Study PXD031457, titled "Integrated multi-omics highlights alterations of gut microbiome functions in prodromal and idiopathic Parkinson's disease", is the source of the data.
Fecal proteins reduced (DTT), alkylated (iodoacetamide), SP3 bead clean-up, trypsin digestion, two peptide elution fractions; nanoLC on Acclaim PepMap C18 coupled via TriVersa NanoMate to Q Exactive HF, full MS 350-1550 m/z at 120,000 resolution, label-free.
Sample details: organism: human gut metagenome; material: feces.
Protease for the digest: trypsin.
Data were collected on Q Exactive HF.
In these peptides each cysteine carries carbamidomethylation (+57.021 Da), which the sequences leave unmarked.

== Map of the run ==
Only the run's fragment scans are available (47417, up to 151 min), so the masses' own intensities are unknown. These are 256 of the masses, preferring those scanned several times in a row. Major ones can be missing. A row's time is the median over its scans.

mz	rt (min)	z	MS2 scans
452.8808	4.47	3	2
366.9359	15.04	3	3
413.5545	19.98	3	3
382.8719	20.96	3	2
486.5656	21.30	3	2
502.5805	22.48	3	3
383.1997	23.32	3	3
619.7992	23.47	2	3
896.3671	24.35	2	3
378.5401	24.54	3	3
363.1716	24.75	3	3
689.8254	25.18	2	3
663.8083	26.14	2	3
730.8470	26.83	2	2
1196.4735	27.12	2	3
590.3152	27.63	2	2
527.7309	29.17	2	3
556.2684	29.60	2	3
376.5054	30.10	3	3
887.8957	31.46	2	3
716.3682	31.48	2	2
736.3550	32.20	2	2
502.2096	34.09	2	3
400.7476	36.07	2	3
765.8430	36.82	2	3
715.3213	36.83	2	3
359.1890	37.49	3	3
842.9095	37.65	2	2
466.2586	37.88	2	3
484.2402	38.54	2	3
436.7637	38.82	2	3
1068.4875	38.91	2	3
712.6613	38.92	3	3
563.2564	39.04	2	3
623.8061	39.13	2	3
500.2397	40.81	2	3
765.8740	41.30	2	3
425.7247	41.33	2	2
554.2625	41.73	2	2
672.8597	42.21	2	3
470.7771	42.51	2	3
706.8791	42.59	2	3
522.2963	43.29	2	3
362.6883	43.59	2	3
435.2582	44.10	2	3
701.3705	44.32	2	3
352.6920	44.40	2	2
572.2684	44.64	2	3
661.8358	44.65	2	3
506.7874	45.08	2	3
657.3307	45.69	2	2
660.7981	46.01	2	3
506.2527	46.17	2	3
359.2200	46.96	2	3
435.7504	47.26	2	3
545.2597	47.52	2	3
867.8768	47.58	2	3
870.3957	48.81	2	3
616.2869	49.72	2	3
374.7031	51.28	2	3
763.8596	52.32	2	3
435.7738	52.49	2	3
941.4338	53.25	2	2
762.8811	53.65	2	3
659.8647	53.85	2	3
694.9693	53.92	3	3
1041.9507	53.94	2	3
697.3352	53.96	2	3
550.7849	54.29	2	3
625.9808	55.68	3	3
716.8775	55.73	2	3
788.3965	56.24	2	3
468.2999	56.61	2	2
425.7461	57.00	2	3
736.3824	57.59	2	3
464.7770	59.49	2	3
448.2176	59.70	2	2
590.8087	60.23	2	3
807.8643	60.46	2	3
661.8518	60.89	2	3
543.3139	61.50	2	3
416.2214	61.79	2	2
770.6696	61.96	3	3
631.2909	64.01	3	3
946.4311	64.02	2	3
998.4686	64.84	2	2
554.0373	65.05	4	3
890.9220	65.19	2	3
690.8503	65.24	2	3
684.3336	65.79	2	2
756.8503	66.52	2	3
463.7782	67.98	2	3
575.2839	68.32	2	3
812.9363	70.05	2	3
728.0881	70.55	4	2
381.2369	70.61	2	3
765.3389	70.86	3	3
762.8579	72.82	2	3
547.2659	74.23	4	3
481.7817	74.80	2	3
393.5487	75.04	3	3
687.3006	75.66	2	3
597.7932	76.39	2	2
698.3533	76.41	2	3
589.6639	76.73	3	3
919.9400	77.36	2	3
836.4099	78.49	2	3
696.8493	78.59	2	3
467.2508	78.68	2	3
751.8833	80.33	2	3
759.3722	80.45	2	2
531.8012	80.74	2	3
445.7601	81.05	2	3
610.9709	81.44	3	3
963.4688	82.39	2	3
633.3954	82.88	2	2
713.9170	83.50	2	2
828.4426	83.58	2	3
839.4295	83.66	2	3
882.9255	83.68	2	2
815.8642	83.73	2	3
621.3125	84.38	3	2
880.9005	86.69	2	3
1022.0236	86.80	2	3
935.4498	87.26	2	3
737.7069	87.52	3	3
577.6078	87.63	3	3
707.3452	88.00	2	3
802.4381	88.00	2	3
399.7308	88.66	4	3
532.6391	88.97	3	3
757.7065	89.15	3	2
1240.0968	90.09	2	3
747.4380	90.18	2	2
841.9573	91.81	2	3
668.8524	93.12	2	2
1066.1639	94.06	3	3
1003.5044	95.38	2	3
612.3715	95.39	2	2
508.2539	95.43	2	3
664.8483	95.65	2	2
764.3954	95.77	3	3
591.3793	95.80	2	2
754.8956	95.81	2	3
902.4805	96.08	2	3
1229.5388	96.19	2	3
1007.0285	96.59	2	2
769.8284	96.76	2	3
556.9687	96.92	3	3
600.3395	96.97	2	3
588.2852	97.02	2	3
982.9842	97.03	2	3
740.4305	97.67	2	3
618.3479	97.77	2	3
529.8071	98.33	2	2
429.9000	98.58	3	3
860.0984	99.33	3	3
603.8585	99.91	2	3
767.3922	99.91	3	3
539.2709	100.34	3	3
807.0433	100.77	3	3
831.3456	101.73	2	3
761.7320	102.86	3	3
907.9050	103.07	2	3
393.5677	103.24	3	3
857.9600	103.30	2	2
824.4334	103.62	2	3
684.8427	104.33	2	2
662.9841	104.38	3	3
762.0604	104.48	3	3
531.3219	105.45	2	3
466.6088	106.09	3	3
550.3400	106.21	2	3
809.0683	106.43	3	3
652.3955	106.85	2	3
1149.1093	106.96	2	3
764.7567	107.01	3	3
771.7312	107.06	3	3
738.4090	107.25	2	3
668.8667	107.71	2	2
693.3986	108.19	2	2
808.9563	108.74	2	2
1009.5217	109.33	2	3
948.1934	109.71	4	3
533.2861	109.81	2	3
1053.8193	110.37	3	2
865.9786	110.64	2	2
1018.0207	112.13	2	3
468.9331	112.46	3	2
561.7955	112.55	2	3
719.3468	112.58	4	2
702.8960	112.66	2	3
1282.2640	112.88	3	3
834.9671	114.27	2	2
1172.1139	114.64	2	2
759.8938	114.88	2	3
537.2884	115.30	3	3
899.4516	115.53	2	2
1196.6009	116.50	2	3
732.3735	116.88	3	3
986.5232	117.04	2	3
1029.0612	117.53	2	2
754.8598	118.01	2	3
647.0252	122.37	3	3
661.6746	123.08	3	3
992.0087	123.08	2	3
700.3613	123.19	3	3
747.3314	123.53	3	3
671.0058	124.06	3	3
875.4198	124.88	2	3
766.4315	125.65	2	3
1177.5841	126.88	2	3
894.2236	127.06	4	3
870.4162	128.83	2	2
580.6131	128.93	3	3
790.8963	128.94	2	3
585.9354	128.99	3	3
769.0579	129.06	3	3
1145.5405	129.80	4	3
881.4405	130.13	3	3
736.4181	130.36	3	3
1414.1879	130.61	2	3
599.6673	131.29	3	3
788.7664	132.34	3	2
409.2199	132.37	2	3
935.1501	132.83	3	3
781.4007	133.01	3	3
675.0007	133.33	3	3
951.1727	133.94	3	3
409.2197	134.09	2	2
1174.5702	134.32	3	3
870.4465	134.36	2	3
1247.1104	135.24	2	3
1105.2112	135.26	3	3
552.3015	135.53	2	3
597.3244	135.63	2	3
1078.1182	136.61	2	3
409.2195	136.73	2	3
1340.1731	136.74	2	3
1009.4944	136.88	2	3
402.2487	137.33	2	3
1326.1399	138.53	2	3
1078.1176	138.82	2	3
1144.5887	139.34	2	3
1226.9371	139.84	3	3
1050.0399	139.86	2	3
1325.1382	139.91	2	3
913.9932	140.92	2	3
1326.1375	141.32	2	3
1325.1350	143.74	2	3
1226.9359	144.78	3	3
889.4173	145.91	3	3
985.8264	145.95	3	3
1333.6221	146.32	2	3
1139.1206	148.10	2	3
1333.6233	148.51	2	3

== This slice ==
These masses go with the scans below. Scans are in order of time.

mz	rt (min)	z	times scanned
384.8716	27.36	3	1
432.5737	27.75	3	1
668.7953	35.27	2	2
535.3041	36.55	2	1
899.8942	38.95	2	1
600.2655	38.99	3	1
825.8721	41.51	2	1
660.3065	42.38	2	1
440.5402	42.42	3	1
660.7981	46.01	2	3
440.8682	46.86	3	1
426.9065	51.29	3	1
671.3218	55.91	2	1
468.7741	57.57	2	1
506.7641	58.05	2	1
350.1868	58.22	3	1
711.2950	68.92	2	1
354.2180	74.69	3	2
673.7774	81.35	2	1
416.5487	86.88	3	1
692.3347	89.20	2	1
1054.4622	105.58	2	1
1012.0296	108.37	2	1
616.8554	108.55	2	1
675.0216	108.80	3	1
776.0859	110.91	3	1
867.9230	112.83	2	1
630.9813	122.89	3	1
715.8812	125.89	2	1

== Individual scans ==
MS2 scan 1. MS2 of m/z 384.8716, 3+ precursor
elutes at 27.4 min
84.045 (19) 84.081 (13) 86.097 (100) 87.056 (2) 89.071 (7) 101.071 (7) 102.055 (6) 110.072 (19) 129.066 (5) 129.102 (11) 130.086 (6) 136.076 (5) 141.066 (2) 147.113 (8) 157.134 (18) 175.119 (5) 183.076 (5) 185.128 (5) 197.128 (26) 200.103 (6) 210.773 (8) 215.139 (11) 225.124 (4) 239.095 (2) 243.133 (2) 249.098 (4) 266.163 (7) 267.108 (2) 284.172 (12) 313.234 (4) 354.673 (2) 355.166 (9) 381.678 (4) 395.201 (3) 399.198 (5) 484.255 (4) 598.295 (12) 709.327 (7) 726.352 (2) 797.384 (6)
What each peak is:
* 147.113 = y1
* 284.172 = y2
* 484.255 = y4
* 598.295 = y5
* 726.352 = y6
* 797.384 = y7
* 399.198 = y7++
* 243.133 = b2
* 129.102 = y1-H2O
* 130.086 = y1-NH3
* 266.163 = y2-H2O
* 395.201 = y3-H2O
* 709.327 = y6-NH3
* 355.166 = y6-NH3++
* 225.124 = b2-H2O
* 102.055 = a1
* 215.139 = a2
* 157.134 = int. LA-CO
* 185.128 = int. LA
* 200.103 = int. AQ
* 267.108 = int. Q[+0.9840]H
* 84.045 = imm(E-H2O)
* 84.081 = imm(K-NH3)
* 86.097 = imm(L/I)
* 87.056 = imm(N)
* 101.071 = imm(Q)
* 110.072 = imm(H)
Matches:
#1 ELLAQNAQ[+0.9840]HK 0.75
#2 ELLAQN[+0.9840]AQHK 0.20
These differ only in where the modification sits.

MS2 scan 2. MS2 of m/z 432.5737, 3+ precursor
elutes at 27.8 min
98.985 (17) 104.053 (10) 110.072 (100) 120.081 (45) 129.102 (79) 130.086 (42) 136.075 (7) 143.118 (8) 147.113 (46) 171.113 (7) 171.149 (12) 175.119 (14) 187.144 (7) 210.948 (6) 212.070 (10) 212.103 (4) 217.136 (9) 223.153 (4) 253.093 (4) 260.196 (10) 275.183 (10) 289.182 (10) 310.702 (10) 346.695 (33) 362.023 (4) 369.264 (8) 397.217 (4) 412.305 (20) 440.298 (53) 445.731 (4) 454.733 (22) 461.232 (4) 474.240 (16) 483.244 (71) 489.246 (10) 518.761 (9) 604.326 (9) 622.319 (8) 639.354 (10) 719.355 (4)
What each peak is:
* 147.113 = y1
* 260.196 = y2
* 604.326 = y6
* 719.355 = y7
* 369.264 = b3
* 440.298 = b4
* 289.182 = b5++
* 346.695 = b6++
* 397.217 = b7++
* 454.733 = b8++
* 483.244 = b9++
* 518.761 = b10++
* 129.102 = y1-H2O
* 130.086 = y1-NH3
* 120.081 = b2-NH3++
* 445.731 = b8-H2O++
* 474.240 = b9-H2O++
* 412.305 = a4
* 253.093 = int. HD
* 110.072 = imm(H)
Matches:
#1 RVLAHDTDGALK 0.99

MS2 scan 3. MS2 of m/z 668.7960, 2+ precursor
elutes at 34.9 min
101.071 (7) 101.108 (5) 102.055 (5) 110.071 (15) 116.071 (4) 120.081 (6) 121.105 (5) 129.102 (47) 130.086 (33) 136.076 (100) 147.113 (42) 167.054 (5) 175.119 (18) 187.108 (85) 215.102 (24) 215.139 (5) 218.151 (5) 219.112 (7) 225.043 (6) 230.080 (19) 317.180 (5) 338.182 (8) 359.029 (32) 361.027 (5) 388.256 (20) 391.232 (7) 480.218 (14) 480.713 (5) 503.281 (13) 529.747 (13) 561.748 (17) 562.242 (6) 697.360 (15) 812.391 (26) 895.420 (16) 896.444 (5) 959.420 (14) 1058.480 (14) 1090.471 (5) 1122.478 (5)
What each peak is:
* 147.113 = y1
* 388.256 = y4
* 503.281 = y5
* 697.360 = y7
* 812.391 = y8
* 959.420 = y9
* 480.218 = y9++
* 1122.478 = y10
* 561.748 = y10++
* 215.102 = b2
* 129.102 = y1-H2O
* 130.086 = y1-NH3
* 895.420 = y9-CH4SO
* 529.747 = y10-CH4SO++
* 187.108 = a2
* 101.108 = imm(K)
* 110.071 = imm(H)
* 136.076 = imm(Y)
Matches:
#1 DVYM[+15.9949]N[+0.9840]GHDAGLK 0.99

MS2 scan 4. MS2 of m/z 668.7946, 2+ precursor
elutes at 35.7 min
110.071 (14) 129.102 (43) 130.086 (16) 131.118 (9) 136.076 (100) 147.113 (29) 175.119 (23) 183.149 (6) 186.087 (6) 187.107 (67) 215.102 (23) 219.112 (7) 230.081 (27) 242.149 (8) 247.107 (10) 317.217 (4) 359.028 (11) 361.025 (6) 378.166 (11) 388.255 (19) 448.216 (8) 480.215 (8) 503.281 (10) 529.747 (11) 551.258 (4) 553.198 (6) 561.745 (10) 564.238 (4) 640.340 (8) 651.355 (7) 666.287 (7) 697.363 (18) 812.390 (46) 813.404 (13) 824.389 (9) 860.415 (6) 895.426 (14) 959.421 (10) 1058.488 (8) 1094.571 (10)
The same precursor as scan 3. Recurring here: scan 3's y1, y4, y5, y7, y8, y9, y9++ and y10++.
What each peak is:
* 147.113 = y1
* 317.217 = y3
* 388.255 = y4
* 503.281 = y5
* 640.340 = y6
* 697.363 = y7
* 812.390 = y8
* 959.421 = y9
* 480.215 = y9++
* 561.745 = y10++
* 215.102 = b2
* 378.166 = b3
* 129.102 = y1-H2O
* 130.086 = y1-NH3
* 895.426 = y9-CH4SO
* 448.216 = y9-CH4SO++
* 1058.488 = y10-CH4SO
* 529.747 = y10-CH4SO++
* 187.107 = a2
* 242.149 = int. AGL
* 110.071 = imm(H)
* 136.076 = imm(Y)
Matches:
#1 DVYM[+15.9949]N[+0.9840]GHDAGLK 0.99

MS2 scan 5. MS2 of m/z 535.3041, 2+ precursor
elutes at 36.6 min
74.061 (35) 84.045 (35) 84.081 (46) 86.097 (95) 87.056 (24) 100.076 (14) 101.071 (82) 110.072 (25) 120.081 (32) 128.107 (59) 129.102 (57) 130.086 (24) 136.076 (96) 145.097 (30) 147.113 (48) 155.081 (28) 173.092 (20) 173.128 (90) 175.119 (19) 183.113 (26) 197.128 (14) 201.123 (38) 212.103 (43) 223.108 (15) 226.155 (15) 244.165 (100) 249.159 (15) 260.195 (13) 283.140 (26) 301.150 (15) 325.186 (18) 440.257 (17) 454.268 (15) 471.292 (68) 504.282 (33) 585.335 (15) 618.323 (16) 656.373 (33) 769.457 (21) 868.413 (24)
What each peak is:
* 147.113 = y1
* 260.195 = y2
* 471.292 = y4
* 585.335 = y5
* 656.373 = y6
* 769.457 = y7
* 173.092 = b2
* 301.150 = b3
* 129.102 = y1-H2O
* 130.086 = y1-NH3
* 454.268 = y4-NH3
* 155.081 = b2-H2O
* 283.140 = b3-H2O
* 145.097 = a2
* 325.186 = int. PNL
* 74.061 = imm(T)
* 84.045 = imm(Q-NH3)
* 84.081 = imm(K-NH3)
* 86.097 = imm(L/I)
* 87.056 = imm(N)
* 101.071 = imm(Q)
Matches:
#1 ATQLANPNLK 0.99

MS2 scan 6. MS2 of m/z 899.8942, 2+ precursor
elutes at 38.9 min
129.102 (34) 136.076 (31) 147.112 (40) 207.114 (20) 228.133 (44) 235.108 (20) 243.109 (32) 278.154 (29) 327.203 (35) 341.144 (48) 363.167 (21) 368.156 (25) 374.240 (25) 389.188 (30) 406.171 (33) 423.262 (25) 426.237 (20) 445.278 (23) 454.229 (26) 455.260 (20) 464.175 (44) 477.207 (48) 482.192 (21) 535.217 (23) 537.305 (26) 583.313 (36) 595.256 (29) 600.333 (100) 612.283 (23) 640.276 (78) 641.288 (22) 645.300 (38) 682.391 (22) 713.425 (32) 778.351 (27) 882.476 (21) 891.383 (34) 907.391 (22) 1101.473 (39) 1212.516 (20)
What each peak is:
* 147.112 = y1
* 278.154 = y2
* 645.300 = y5
* 907.391 = y7
* 1101.473 = y9
* 778.351 = y14++
* 129.102 = y1-H2O
* 389.188 = y3-H2O
* 1212.516 = y10-NH3
* 482.192 = b5-NH3
* 891.383 = precursor-NH3++
* 368.156 = int. THE
Matches:
#1 QDGPTAQGHFDTHEMK 0.90

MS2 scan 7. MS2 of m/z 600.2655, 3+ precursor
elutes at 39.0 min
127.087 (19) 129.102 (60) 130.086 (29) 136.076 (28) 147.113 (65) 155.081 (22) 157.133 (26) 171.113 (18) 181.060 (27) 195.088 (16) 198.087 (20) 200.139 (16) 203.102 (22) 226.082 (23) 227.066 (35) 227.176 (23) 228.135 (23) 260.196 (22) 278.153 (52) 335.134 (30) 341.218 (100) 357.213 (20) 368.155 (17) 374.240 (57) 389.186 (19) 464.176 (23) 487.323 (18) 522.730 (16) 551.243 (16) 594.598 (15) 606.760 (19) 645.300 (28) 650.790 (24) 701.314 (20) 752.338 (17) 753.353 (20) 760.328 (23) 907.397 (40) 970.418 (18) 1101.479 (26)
Same neutral mass as scan 6, at another charge and at about the same time. The peaks in common include that scan's y1, y2, y5, y7 and y9.
What each peak is:
* 147.113 = y1
* 278.153 = y2
* 645.300 = y5
* 760.328 = y6
* 907.397 = y7
* 522.730 = y8++
* 1101.479 = y9
* 551.243 = y9++
* 650.790 = y11++
* 701.314 = y12++
* 129.102 = y1-H2O
* 130.086 = y1-NH3
* 389.186 = y3-H2O
* 606.760 = y10-NH3++
* 226.082 = b2-H2O
* 227.066 = b2-NH3
* 127.087 = int. GP-CO
* 155.081 = int. GP
* 195.088 = int. GH
* 368.155 = int. THE
Matches:
#1 QDGPTAQGHFDTHEMK 0.99

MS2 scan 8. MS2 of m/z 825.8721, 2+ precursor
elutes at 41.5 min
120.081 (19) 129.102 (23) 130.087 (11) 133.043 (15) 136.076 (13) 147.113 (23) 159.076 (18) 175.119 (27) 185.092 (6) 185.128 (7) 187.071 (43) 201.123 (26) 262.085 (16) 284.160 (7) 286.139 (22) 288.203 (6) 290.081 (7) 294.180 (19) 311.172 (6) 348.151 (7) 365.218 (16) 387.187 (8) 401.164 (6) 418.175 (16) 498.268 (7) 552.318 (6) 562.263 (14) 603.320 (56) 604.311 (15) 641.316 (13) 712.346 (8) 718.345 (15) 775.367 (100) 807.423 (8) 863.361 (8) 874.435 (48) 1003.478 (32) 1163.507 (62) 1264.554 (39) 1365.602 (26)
What each peak is:
* 175.119 = y1
* 288.203 = y2
* 603.320 = y5
* 718.345 = y6
* 775.367 = y7
* 874.435 = y8
* 1003.478 = y9
* 1163.507 = y10
* 1264.554 = y11
* 1365.602 = y12
* 187.071 = b2
* 286.139 = b3
* 387.187 = b4
* 159.076 = a2
* 201.123 = int. VT
* 262.085 = int. TC
* 290.081 = int. CE
* 401.164 = int. EVGD
* 133.043 = imm(C(cam))
Matches:
#1 GEVTTCEVGDNNSIR 0.99

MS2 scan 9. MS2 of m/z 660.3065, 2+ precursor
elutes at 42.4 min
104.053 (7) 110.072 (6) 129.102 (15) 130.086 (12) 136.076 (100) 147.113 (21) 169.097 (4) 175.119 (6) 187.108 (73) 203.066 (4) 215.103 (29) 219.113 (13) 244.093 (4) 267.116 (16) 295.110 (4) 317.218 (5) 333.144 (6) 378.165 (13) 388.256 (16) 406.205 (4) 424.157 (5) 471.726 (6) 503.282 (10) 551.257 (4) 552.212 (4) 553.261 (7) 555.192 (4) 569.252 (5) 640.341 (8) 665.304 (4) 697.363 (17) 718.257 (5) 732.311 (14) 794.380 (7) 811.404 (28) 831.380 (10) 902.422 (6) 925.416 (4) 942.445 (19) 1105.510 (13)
Relative to scan 4, this peptide measures about 16.98 Da lighter. The peaks in common include scan 4's b2, b3, y1, y3, y4, y5, y6 and y7. Shifted by that mass, divided by the ion's charge: scan 4's y9 to 942.445, y9++ to 471.726, y10++ to 553.261.
What each peak is:
* 147.113 = y1
* 317.218 = y3
* 388.256 = y4
* 503.282 = y5
* 640.341 = y6
* 697.363 = y7
* 811.404 = y8
* 406.205 = y8++
* 942.445 = y9
* 471.726 = y9++
* 1105.510 = y10
* 553.261 = y10++
* 215.103 = b2
* 378.165 = b3
* 129.102 = y1-H2O
* 130.086 = y1-NH3
* 794.380 = y8-NH3
* 925.416 = y9-NH3
* 187.108 = a2
* 244.093 = int. DAG
* 267.116 = int. YM-CO
* 295.110 = int. YM
* 424.157 = int. NGHD
* 104.053 = imm(M)
* 110.072 = imm(H)
* 136.076 = imm(Y)
Matches:
#1 DVYMNGHDAGLK 0.99

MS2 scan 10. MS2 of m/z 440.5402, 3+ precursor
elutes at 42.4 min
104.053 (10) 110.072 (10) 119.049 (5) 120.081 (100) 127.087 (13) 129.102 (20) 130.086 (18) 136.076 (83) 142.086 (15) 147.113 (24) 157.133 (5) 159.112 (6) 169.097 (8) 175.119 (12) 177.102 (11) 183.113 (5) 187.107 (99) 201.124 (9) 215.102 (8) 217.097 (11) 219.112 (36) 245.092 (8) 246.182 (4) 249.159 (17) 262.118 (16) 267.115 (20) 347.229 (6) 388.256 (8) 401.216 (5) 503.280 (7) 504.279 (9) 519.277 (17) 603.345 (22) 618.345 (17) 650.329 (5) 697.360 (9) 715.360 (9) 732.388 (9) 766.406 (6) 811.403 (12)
The same neutral mass as scan 9, in a different charge state and at about the same time. Shared peaks include that scan's b2, y1, y4, y5, y7 and y8.
What each peak is:
* 147.113 = y1
* 159.112 = y3++
* 388.256 = y4
* 503.280 = y5
* 697.360 = y7
* 811.403 = y8
* 215.102 = b2
* 129.102 = y1-H2O
* 130.086 = y1-NH3
* 187.107 = a2
* 104.053 = imm(M)
* 110.072 = imm(H)
* 136.076 = imm(Y)
Matches:
#1 DVYMNGHDAGLK 0.99

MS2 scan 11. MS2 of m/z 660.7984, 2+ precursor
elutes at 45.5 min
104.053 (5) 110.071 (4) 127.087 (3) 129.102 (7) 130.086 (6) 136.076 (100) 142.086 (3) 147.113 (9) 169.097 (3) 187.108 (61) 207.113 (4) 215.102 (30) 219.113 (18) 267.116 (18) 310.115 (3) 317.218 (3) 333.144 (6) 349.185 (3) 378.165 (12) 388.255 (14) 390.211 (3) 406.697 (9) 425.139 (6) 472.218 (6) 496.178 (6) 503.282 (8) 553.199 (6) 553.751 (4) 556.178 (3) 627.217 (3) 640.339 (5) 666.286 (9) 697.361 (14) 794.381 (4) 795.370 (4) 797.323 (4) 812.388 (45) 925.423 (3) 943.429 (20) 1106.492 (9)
Relative to scan 10, this peptide measures about 0.98 Da heavier. The peaks in common include scan 10's b2, y1, y4, y5 and y7. Moved by the same mass: that scan's y8 to 812.388.
What each peak is:
* 147.113 = y1
* 317.218 = y3
* 388.255 = y4
* 503.282 = y5
* 640.339 = y6
* 697.361 = y7
* 349.185 = y7++
* 812.388 = y8
* 406.697 = y8++
* 943.429 = y9
* 472.218 = y9++
* 1106.492 = y10
* 553.751 = y10++
* 215.102 = b2
* 378.165 = b3
* 129.102 = y1-H2O
* 130.086 = y1-NH3
* 794.381 = y8-H2O
* 795.370 = y8-NH3
* 925.423 = y9-H2O
* 187.108 = a2
* 310.115 = int. N[+0.9840]GH
* 425.139 = int. N[+0.9840]GHD
* 104.053 = imm(M)
* 110.071 = imm(H)
* 136.076 = imm(Y)
Matches:
#1 DVYMN[+0.9840]GHDAGLK 0.99

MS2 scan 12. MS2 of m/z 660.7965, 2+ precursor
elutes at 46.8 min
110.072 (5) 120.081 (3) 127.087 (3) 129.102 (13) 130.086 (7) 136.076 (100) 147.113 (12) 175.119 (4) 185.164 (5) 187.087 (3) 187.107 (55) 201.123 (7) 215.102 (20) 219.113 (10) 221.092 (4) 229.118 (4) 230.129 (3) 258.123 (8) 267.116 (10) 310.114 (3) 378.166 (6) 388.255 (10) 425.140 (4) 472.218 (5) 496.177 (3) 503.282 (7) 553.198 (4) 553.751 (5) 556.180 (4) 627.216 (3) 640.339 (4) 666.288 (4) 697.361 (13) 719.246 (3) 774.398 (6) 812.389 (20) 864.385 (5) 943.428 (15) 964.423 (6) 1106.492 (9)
The same precursor as scan 11. Shared peaks include that scan's y5, y6, y7, y8, y9, y9++, y10 and y10++.
What each peak is:
* 147.113 = y1
* 388.255 = y4
* 503.282 = y5
* 640.339 = y6
* 697.361 = y7
* 812.389 = y8
* 943.428 = y9
* 472.218 = y9++
* 1106.492 = y10
* 553.751 = y10++
* 215.102 = b2
* 378.166 = b3
* 129.102 = y1-H2O
* 130.086 = y1-NH3
* 187.107 = a2
* 310.114 = int. N[+0.9840]GH
* 425.140 = int. N[+0.9840]GHD
* 110.072 = imm(H)
* 136.076 = imm(Y)
Matches:
#1 DVYMN[+0.9840]GHDAGLK 0.99

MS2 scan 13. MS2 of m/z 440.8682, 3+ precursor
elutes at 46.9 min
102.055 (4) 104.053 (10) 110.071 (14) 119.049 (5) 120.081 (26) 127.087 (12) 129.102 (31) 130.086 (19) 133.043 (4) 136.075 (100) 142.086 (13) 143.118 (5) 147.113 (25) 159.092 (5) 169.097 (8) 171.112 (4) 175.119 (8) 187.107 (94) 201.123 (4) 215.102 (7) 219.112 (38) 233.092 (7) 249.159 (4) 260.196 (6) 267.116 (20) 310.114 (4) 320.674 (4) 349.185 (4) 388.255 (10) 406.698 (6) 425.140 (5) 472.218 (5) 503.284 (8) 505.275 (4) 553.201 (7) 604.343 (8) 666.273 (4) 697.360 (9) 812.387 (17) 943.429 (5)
The same neutral mass as scan 11, in a different charge state. The peaks in common include scan 11's y4, y5, y7, y7++, y8, y8++, y9 and y9++.
What each peak is:
* 147.113 = y1
* 260.196 = y2
* 388.255 = y4
* 503.284 = y5
* 320.674 = y6++
* 697.360 = y7
* 349.185 = y7++
* 812.387 = y8
* 406.698 = y8++
* 943.429 = y9
* 472.218 = y9++
* 215.102 = b2
* 129.102 = y1-H2O
* 130.086 = y1-NH3
* 187.107 = a2
* 143.118 = int. GL-CO
* 171.112 = int. GL
* 310.114 = int. N[+0.9840]GH
* 425.140 = int. N[+0.9840]GHD
* 104.053 = imm(M)
* 110.071 = imm(H)
* 136.075 = imm(Y)
Matches:
#1 DVYMN[+0.9840]GHDAGLK 0.99

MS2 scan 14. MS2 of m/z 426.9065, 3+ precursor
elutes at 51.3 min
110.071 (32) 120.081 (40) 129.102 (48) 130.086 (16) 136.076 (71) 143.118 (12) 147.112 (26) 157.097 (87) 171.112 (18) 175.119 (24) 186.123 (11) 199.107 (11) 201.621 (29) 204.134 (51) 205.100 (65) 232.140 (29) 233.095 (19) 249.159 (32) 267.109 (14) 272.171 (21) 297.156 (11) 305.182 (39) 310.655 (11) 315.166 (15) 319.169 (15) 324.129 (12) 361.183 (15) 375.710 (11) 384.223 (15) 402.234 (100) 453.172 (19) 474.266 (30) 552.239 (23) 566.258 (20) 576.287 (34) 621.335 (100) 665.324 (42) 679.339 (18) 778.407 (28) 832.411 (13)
What each peak is:
* 147.112 = y1
* 204.134 = y2
* 305.182 = y3
* 402.234 = y4
* 201.621 = y4++
* 157.097 = b2
* 552.239 = b5
* 665.324 = b6
* 778.407 = b7
* 130.086 = y1-NH3
* 186.123 = y2-H2O
* 384.223 = y4-H2O
* 129.102 = a2
* 171.112 = int. PT-CO
* 199.107 = int. PT
* 267.109 = int. EH
* 324.129 = int. GEH
* 453.172 = int. GEHE
* 110.071 = imm(H)
Matches:
#1 VGEHELLVPTGK 0.99

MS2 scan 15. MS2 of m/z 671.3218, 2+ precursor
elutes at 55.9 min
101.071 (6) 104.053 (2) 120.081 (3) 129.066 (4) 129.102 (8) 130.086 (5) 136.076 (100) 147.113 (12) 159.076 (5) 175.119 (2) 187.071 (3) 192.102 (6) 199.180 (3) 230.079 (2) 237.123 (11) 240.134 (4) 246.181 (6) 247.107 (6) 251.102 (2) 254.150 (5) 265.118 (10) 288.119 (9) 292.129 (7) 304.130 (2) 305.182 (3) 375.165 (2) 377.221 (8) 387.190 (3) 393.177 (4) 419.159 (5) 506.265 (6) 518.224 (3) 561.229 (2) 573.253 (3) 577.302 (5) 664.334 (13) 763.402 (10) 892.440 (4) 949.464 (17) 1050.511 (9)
What each peak is:
* 147.113 = y1
* 246.181 = y2
* 377.221 = y3
* 506.265 = y4
* 577.302 = y5
* 664.334 = y6
* 763.402 = y7
* 892.440 = y8
* 949.464 = y9
* 1050.511 = y10
* 129.066 = b2
* 292.129 = b3
* 393.177 = b4
* 129.102 = y1-H2O
* 130.086 = y1-NH3
* 375.165 = b4-H2O
* 561.229 = b6-H2O
* 101.071 = a2
* 159.076 = int. TG
* 187.071 = int. GE
* 237.123 = int. YT-CO
* 247.107 = int. YT-H2O
* 265.118 = int. YT
* 288.119 = int. TGE
* 387.190 = int. TGEV
* 419.159 = int. SAEM
* 104.053 = imm(M)
* 136.076 = imm(Y)
Matches:
#1 GAYTGEVSAEMVK 0.99

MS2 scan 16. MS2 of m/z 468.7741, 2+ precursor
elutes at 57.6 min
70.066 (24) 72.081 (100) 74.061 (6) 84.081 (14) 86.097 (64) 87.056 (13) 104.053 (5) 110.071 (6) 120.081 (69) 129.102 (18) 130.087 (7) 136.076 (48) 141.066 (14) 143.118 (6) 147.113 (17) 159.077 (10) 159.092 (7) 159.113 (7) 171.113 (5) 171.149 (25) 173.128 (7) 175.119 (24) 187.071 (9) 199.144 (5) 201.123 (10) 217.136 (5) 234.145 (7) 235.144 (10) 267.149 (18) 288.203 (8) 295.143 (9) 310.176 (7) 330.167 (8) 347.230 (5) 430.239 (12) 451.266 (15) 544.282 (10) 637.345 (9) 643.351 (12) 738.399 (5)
What each peak is:
* 147.113 = y1
* 234.145 = y2
* 347.230 = y3
* 129.102 = y1-H2O
* 130.087 = y1-NH3
* 235.144 = a2
* 72.081 = imm(V)
* 84.081 = imm(K-NH3)
* 86.097 = imm(L/I)
* 136.076 = imm(Y)
Matches:
#1 VYDVILSK 0.35
#2 VYDVLISK 0.35
I/L variants: identical fragment masses.

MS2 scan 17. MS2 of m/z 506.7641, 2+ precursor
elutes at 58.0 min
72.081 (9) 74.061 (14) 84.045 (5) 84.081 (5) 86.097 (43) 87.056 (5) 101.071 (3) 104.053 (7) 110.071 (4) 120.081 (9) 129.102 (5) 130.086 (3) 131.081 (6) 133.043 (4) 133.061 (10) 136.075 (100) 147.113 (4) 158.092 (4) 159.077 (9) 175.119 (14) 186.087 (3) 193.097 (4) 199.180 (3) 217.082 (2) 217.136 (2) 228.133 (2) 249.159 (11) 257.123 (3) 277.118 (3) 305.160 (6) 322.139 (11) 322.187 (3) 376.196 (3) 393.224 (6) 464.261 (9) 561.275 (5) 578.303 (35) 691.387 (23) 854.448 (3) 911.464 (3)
What each peak is:
* 175.119 = y1
* 322.187 = y2
* 393.224 = y3
* 464.261 = y4
* 578.303 = y5
* 691.387 = y6
* 854.448 = y7
* 911.464 = y8
* 159.077 = b2
* 322.139 = b3
* 158.092 = y1-NH3
* 305.160 = y2-NH3
* 376.196 = y3-NH3
* 561.275 = y5-NH3
* 74.061 = a1
* 131.081 = a2
* 186.087 = int. NA
* 228.133 = int. IN
* 257.123 = int. NAA
* 86.097 = imm(L/I)
* 87.056 = imm(N)
* 120.081 = imm(F)
* 136.075 = imm(Y)
Matches:
#1 TGYINAAFR 0.99

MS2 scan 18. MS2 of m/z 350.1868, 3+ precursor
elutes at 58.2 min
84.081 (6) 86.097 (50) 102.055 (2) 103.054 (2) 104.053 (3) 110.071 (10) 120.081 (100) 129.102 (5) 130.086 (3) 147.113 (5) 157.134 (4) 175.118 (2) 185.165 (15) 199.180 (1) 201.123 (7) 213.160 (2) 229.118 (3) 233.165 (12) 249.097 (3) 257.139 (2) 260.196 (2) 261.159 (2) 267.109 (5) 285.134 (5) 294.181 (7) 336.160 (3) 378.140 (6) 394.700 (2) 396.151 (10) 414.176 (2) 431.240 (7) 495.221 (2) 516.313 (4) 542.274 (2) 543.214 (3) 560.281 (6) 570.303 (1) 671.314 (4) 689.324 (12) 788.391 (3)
What each peak is:
* 147.113 = y1
* 294.181 = y2
* 431.240 = y3
* 560.281 = y4
* 689.324 = y5
* 788.391 = y6
* 394.700 = y6++
* 261.159 = b2
* 129.102 = y1-H2O
* 130.086 = y1-NH3
* 542.274 = y4-H2O
* 671.314 = y5-H2O
* 336.160 = y5-H2O++
* 233.165 = a2
* 185.165 = int. LV-CO
* 201.123 = int. VE-CO
* 213.160 = int. LV
* 229.118 = int. VE
* 249.097 = int. EH-H2O
* 257.139 = int. HF-CO
* 267.109 = int. EH
* 285.134 = int. HF
* 378.140 = int. EEH-H2O
* 396.151 = int. EEH
* 414.176 = int. EHF
* 495.221 = int. VEEH
* 84.081 = imm(K-NH3)
* 86.097 = imm(L/I)
* 102.055 = imm(E)
* 110.071 = imm(H)
* 120.081 = imm(F)
Matches:
#1 FLVEEHFK 0.99

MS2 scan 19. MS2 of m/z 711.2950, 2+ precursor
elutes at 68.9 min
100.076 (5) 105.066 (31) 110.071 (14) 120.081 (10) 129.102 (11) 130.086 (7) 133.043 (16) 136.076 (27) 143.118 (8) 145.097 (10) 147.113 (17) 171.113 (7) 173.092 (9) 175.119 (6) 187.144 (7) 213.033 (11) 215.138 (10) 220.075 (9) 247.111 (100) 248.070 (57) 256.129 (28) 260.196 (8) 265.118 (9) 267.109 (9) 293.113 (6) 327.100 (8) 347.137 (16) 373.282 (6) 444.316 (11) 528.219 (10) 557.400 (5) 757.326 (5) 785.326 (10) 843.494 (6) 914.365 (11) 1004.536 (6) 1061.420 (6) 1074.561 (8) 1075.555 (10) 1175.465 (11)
What each peak is:
* 247.111 = y2
* 173.092 = b2
* 785.326 = b7
* 914.365 = b8
* 1175.465 = b10
* 145.097 = a2
* 757.326 = a7
* 528.219 = int. HEFN
* 110.071 = imm(H)
* 120.081 = imm(F)
* 133.043 = imm(C(cam))
Matches:
#1 ATCDSLHEFNPM 0.85

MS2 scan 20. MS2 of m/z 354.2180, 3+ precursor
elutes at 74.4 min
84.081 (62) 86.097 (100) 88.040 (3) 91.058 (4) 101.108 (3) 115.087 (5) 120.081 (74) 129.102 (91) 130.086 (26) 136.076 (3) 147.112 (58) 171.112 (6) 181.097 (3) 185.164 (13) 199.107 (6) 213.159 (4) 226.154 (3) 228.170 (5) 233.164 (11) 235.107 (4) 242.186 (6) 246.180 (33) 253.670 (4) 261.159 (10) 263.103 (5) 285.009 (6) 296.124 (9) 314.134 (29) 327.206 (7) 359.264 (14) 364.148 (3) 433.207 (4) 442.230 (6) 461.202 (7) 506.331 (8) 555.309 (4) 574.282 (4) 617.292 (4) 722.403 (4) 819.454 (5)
What each peak is:
* 147.112 = y1
* 246.180 = y2
* 359.264 = y3
* 506.331 = y4
* 253.670 = y4++
* 722.403 = y6
* 819.454 = y7
* 242.186 = b2
* 555.309 = b5
* 129.102 = y1-H2O
* 130.086 = y1-NH3
* 228.170 = y2-H2O
* 171.112 = int. PT-CO
* 181.097 = int. PT-H2O
* 185.164 = int. LV-CO
* 199.107 = int. PT
* 213.159 = int. LV
* 226.154 = int. KP
* 233.164 = int. FL-CO
* 235.107 = int. DF-CO
* 261.159 = int. FL
* 263.103 = int. DF
* 296.124 = int. PTD-H2O
* 314.134 = int. PTD
* 364.148 = int. TDF
* 442.230 = int. KPTD
* 461.202 = int. PTDF
* 574.282 = int. PTDFL
* 84.081 = imm(K-NH3)
* 86.097 = imm(L/I)
* 88.040 = imm(D)
* 101.108 = imm(K)
* 120.081 = imm(F)
Matches:
#1 LKPTDFLVK 0.99

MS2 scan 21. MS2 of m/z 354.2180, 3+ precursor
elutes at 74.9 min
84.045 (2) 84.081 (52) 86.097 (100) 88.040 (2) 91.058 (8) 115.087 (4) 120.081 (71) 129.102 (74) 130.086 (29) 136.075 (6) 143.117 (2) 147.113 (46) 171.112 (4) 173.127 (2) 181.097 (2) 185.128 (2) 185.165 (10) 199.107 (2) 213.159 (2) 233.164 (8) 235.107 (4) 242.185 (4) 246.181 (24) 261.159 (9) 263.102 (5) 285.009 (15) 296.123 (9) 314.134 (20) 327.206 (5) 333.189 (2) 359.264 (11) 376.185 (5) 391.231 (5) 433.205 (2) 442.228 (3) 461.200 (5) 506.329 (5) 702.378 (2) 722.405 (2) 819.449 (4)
The same precursor as scan 20. Recurring here: scan 20's b2, y1, y2, y3, y4, y6 and y7.
What each peak is:
* 147.113 = y1
* 246.181 = y2
* 359.264 = y3
* 506.329 = y4
* 722.405 = y6
* 819.449 = y7
* 242.185 = b2
* 702.378 = b6
* 129.102 = y1-H2O
* 130.086 = y1-NH3
* 171.112 = int. PT-CO
* 181.097 = int. PT-H2O
* 185.165 = int. LV-CO
* 199.107 = int. PT
* 213.159 = int. LV
* 233.164 = int. FL-CO
* 235.107 = int. DF-CO
* 261.159 = int. FL
* 263.102 = int. DF
* 296.123 = int. PTD-H2O
* 314.134 = int. PTD
* 376.185 = int. DFL
* 442.228 = int. KPTD
* 461.200 = int. PTDF
* 84.081 = imm(K-NH3)
* 86.097 = imm(L/I)
* 88.040 = imm(D)
* 120.081 = imm(F)
Matches:
#1 LKPTDFLVK 0.99

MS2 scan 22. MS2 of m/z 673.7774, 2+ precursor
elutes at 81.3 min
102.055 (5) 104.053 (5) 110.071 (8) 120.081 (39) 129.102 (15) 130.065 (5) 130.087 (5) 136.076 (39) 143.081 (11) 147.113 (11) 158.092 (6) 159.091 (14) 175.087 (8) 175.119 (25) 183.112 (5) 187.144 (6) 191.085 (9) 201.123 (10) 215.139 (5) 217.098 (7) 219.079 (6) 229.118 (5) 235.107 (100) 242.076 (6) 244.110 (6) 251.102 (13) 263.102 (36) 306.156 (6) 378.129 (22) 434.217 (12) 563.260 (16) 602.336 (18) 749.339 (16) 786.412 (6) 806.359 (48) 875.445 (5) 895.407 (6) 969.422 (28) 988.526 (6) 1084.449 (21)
What each peak is:
* 175.119 = y1
* 306.156 = y2
* 434.217 = y3
* 563.260 = y4
* 749.339 = y5
* 806.359 = y6
* 969.422 = y7
* 1084.449 = y8
* 263.102 = b2
* 378.129 = b3
* 158.092 = y1-NH3
* 235.107 = a2
* 244.110 = int. GW
* 102.055 = imm(E)
* 104.053 = imm(M)
* 120.081 = imm(F)
* 136.076 = imm(Y)
* 159.091 = imm(W)
Matches:
#1 DFDYGWEQMR 0.99

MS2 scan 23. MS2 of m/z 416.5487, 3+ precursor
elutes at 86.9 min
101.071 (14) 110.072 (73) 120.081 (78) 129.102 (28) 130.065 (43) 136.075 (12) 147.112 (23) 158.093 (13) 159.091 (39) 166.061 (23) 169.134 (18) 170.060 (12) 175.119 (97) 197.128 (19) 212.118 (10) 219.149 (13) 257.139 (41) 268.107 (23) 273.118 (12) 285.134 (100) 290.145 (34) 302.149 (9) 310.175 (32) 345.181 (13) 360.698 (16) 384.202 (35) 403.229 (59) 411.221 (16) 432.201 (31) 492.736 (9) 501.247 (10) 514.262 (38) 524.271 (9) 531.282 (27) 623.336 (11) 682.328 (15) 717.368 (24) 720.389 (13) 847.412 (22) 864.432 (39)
What each peak is:
* 175.119 = y1
* 290.145 = y2
* 403.229 = y3
* 531.282 = y4
* 717.368 = y5
* 864.432 = y6
* 501.247 = y7++
* 384.202 = b3
* 158.093 = y1-NH3
* 273.118 = y2-NH3
* 514.262 = y4-NH3
* 847.412 = y6-NH3
* 492.736 = y7-NH3++
* 219.149 = a2
* 257.139 = int. FH-CO
* 285.134 = int. FH
* 432.201 = int. FHF
* 101.071 = imm(Q)
* 110.072 = imm(H)
* 120.081 = imm(F)
* 159.091 = imm(W)
Matches:
#1 VFHFWQIDR 0.99

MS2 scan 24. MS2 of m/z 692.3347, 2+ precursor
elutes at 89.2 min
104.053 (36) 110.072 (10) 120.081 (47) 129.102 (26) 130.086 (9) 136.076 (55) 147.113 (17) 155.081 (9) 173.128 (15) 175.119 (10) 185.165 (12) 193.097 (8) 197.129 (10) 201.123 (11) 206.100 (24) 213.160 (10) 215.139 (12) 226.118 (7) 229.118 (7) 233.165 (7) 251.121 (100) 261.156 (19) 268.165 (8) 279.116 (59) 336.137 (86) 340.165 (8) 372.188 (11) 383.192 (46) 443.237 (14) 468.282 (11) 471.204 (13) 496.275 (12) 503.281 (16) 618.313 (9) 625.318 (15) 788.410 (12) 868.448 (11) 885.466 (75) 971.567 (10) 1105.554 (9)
What each peak is:
* 147.113 = y1
* 503.281 = y4
* 618.313 = y5
* 788.410 = y7
* 885.466 = y8
* 443.237 = y8++
* 1105.554 = y10
* 279.116 = b2
* 336.137 = b3
* 129.102 = y1-H2O
* 130.086 = y1-NH3
* 372.188 = y3-H2O
* 868.448 = y8-NH3
* 251.121 = a2
* 155.081 = int. PG
* 201.123 = int. ID-CO
* 229.118 = int. ID
* 268.165 = int. PGI
* 383.192 = int. PGID
* 496.275 = int. PGIDL
* 104.053 = imm(M)
* 120.081 = imm(F)
* 136.076 = imm(Y)
Matches:
#1 MFGYPGIDLQDK 0.99

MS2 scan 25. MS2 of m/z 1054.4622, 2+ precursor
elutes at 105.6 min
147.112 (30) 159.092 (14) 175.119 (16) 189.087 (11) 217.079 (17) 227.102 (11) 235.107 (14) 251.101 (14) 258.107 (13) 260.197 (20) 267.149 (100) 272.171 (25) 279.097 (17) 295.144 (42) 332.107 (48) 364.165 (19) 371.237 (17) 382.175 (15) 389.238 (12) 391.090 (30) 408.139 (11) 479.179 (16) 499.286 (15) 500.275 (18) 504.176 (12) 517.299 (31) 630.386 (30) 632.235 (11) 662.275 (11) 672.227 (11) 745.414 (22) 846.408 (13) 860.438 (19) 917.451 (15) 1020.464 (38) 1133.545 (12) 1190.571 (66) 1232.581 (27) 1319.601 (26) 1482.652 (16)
What each peak is:
* 147.112 = y1
* 260.197 = y2
* 389.238 = y3
* 517.299 = y4
* 630.386 = y5
* 745.414 = y6
* 860.438 = y7
* 1020.464 = y8
* 1133.545 = y9
* 1190.571 = y10
* 1319.601 = y11
* 1482.652 = y12
* 295.144 = b2
* 382.175 = b3
* 499.286 = y4-H2O
* 500.275 = y4-NH3
* 364.165 = b3-H2O
* 267.149 = a2
* 235.107 = int. FS
* 251.101 = int. DY-CO
* 258.107 = int. QE
* 279.097 = int. DY
* 332.107 = int. SED
* 391.090 = int. CDD
* 408.139 = int. EDY
* 479.179 = int. FSED
* 504.176 = int. LCDD
Matches:
#1 FFSEDYEGLCDDIQELK 0.99

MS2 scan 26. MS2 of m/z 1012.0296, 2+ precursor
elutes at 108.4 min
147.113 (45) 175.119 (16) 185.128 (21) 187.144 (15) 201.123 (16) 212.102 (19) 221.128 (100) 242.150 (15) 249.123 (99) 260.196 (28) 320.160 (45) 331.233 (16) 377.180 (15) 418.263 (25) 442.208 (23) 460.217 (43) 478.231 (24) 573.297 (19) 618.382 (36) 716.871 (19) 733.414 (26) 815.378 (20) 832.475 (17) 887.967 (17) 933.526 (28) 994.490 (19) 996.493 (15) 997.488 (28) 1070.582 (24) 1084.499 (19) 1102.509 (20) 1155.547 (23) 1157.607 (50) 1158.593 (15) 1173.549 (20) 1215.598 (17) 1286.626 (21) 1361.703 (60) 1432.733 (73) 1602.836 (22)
What each peak is:
* 147.113 = y1
* 260.196 = y2
* 331.233 = y3
* 418.263 = y4
* 618.382 = y6
* 733.414 = y7
* 832.475 = y8
* 933.526 = y9
* 1070.582 = y10
* 1157.607 = y11
* 1361.703 = y13
* 1432.733 = y14
* 716.871 = y14++
* 1602.836 = y16
* 887.967 = y18++
* 249.123 = b2
* 320.160 = b3
* 478.231 = b5
* 460.217 = b5-H2O
* 573.297 = b6-H2O
* 1173.549 = b12-H2O
* 221.128 = a2
* 185.128 = int. IA
* 201.123 = int. TV
* 242.150 = int. GIA
* 377.180 = int. FATG
Matches:
#1 TFATGIAGFSHTVDSLSAIK 0.99

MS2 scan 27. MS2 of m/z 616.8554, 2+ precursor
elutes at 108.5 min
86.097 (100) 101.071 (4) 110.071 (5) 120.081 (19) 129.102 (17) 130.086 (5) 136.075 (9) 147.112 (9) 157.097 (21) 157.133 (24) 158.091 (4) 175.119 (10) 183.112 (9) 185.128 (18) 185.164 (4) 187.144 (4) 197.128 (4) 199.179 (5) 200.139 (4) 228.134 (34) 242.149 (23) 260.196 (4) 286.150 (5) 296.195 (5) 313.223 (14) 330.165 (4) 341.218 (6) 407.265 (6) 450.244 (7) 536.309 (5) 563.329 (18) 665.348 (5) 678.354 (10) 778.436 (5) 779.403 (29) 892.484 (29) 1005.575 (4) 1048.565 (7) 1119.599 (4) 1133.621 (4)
What each peak is:
* 175.119 = y1
* 450.244 = y4
* 563.329 = y5
* 678.354 = y6
* 779.403 = y7
* 892.484 = y8
* 1005.575 = y9
* 1133.621 = y11
* 157.097 = b2
* 228.134 = b3
* 341.218 = b4
* 158.091 = y1-NH3
* 286.150 = y3-NH3
* 129.102 = a2
* 200.139 = a3
* 313.223 = a4
* 157.133 = int. AL-CO
* 185.128 = int. AL
* 242.149 = int. GAL
* 330.165 = int. LTD
* 86.097 = imm(L/I)
* 120.081 = imm(F)
Matches:
#1 VGALLTDIFAGR 0.50
#2 VGALLTDLFAGR 0.50
I/L variants: identical fragment masses.

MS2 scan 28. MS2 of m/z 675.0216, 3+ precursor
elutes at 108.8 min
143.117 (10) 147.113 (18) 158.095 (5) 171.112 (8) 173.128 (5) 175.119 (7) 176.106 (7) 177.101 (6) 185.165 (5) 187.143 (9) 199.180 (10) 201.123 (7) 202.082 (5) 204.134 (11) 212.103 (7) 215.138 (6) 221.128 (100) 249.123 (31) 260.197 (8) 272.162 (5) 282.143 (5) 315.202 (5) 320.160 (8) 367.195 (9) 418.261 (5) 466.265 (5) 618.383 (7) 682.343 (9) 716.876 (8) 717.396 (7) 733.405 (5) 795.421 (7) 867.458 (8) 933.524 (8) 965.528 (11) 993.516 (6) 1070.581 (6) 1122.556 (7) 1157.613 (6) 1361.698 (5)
The same neutral mass as scan 26, at another charge and at about the same time. The peaks in common include that scan's y4, y6, y7, y9, y10, y11, y13 and y14++.
What each peak is:
* 147.113 = y1
* 260.197 = y2
* 418.261 = y4
* 618.383 = y6
* 733.405 = y7
* 933.524 = y9
* 1070.581 = y10
* 1157.613 = y11
* 1361.698 = y13
* 716.876 = y14++
* 249.123 = b2
* 320.160 = b3
* 201.123 = y4-NH3++
* 221.128 = a2
* 143.117 = int. GI-CO
* 171.112 = int. GI
* 272.162 = int. TGI
Matches:
#1 TFATGIAGFSHTVDSLSAIK 0.99

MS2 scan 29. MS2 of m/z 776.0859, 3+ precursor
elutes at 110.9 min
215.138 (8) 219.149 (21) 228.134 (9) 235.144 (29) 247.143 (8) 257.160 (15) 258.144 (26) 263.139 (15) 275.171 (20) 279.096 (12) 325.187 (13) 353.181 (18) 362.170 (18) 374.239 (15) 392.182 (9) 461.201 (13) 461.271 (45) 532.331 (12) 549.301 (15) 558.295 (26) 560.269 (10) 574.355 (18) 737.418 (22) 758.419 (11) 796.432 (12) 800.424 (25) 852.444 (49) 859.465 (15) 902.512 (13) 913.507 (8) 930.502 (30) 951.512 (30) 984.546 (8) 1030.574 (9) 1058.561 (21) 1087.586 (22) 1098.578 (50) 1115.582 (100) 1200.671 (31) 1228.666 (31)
What each peak is:
* 275.171 = y2
* 374.239 = y3
* 461.271 = y4
* 574.355 = y5
* 737.418 = y6
* 852.444 = y7
* 951.512 = y8
* 1098.578 = y9
* 263.139 = b2
* 758.419 = b6
* 859.465 = b7
* 930.502 = b8
* 1058.561 = b9
* 1115.582 = b10
* 558.295 = b10++
* 1228.666 = b11
* 257.160 = y2-H2O
* 258.144 = y2-NH3
* 235.144 = a2
* 902.512 = a8
* 1087.586 = a10
* 1200.671 = a11
* 219.149 = int. FV-CO
* 228.134 = int. VQ
* 247.143 = int. FV
* 279.096 = int. DY
* 362.170 = int. FVD
* 392.182 = int. DYL
Matches:
#1 VYLRPETAQGIFVDYLSVQK 0.99

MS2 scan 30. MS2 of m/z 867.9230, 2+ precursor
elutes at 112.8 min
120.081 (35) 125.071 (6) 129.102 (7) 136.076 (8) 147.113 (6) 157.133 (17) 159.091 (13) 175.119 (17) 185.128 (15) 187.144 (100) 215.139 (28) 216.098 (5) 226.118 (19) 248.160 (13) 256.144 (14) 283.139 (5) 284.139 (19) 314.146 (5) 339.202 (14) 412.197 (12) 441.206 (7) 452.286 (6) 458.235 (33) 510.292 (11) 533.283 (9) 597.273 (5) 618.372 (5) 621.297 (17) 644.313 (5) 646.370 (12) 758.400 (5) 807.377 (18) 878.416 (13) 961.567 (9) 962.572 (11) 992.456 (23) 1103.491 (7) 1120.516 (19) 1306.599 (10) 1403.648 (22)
What each peak is:
* 175.119 = y1
* 458.235 = y4
* 621.297 = y5
* 807.377 = y6
* 878.416 = y7
* 992.456 = y8
* 1120.516 = y9
* 1306.599 = y10
* 1403.648 = y11
* 185.128 = b2
* 441.206 = y4-NH3
* 1103.491 = y9-NH3
* 157.133 = a2
* 256.144 = int. PW-CO
* 284.139 = int. PW
* 314.146 = int. QNA
* 412.197 = int. PWQ
* 597.273 = int. PWQNA
* 120.081 = imm(F)
* 136.076 = imm(Y)
* 159.091 = imm(W)
Matches:
#1 AIFPWQNAWYPADR 0.99

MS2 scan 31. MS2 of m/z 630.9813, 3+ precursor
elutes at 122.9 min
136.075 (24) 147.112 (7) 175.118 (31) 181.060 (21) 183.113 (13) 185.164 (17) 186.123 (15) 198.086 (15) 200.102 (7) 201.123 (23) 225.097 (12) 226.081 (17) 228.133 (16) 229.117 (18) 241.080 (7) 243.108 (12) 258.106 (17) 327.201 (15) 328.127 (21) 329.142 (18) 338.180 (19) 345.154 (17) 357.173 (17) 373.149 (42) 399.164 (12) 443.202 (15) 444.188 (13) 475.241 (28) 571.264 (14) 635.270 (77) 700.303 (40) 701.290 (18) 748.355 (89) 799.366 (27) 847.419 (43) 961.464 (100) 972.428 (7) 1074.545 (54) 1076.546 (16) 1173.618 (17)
What each peak is:
* 175.118 = y1
* 338.180 = y2
* 475.241 = y3
* 635.270 = y4
* 748.355 = y5
* 847.419 = y6
* 961.464 = y7
* 1074.545 = y8
* 1173.618 = y9
* 243.108 = b2
* 225.097 = b2-H2O
* 226.081 = b2-NH3
* 373.149 = b3-NH3
* 443.202 = b4-H2O
* 444.188 = b4-NH3
* 571.264 = b5-H2O
* 700.303 = b6-H2O
* 701.290 = b6-NH3
* 799.366 = b7-H2O
* 200.102 = int. AQ
* 201.123 = int. EV-CO
* 228.133 = int. IN
* 229.117 = int. EV
* 258.106 = int. QE
* 327.201 = int. VIN
* 329.142 = int. AQE
* 357.173 = int. QEV
* 136.075 = imm(Y)
Matches:
#1 QNFAQEVINVICHYR 0.99

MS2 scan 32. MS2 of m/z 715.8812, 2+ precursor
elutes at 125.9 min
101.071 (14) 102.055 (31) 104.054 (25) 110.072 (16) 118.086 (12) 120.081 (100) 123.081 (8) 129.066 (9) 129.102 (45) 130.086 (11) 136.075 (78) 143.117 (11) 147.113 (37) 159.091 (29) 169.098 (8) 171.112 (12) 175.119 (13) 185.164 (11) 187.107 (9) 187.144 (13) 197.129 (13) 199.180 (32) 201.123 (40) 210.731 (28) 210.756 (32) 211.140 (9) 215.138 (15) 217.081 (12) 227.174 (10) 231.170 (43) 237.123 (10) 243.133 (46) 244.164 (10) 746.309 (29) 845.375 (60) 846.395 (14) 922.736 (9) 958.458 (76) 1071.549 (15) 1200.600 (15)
What each peak is:
* 118.086 = y1
* 231.170 = y2
* 746.309 = b7
* 845.375 = b8
* 958.458 = b9
* 1071.549 = b10
* 1200.600 = b11
* 169.098 = b2-NH3
* 102.055 = imm(E)
* 104.054 = imm(M)
Matches:
#1 KGDNAMEVLLELV 0.95

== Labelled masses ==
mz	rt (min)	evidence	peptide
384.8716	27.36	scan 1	ELLAQNAQ[+0.9840]HK (site uncertain)
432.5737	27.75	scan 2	RVLAHDTDGALK
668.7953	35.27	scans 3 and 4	DVYM[+15.9949]N[+0.9840]GHDAGLK
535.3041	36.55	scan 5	ATQLANPNLK
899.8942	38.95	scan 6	QDGPTAQGHFDTHEMK
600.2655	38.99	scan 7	QDGPTAQGHFDTHEMK
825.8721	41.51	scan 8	GEVTTCEVGDNNSIR
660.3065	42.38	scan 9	DVYMNGHDAGLK
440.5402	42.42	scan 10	DVYMNGHDAGLK
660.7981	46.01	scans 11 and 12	DVYMN[+0.9840]GHDAGLK
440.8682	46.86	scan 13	DVYMN[+0.9840]GHDAGLK
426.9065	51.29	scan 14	VGEHELLVPTGK
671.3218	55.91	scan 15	GAYTGEVSAEMVK
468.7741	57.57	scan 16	VYDVILSK (only a guess)
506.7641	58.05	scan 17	TGYINAAFR
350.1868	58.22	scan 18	FLVEEHFK
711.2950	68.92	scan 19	ATCDSLHEFNPM
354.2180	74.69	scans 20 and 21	LKPTDFLVK
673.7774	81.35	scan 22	DFDYGWEQMR
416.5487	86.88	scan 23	VFHFWQIDR
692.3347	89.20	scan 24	MFGYPGIDLQDK
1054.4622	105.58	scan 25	FFSEDYEGLCDDIQELK
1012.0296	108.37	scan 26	TFATGIAGFSHTVDSLSAIK
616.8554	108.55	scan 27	VGALLTDIFAGR (I or L uncertain)
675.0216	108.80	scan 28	TFATGIAGFSHTVDSLSAIK
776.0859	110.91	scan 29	VYLRPETAQGIFVDYLSVQK
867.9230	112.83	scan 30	AIFPWQNAWYPADR
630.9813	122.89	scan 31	QNFAQEVINVICHYR
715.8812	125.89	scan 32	KGDNAMEVLLELV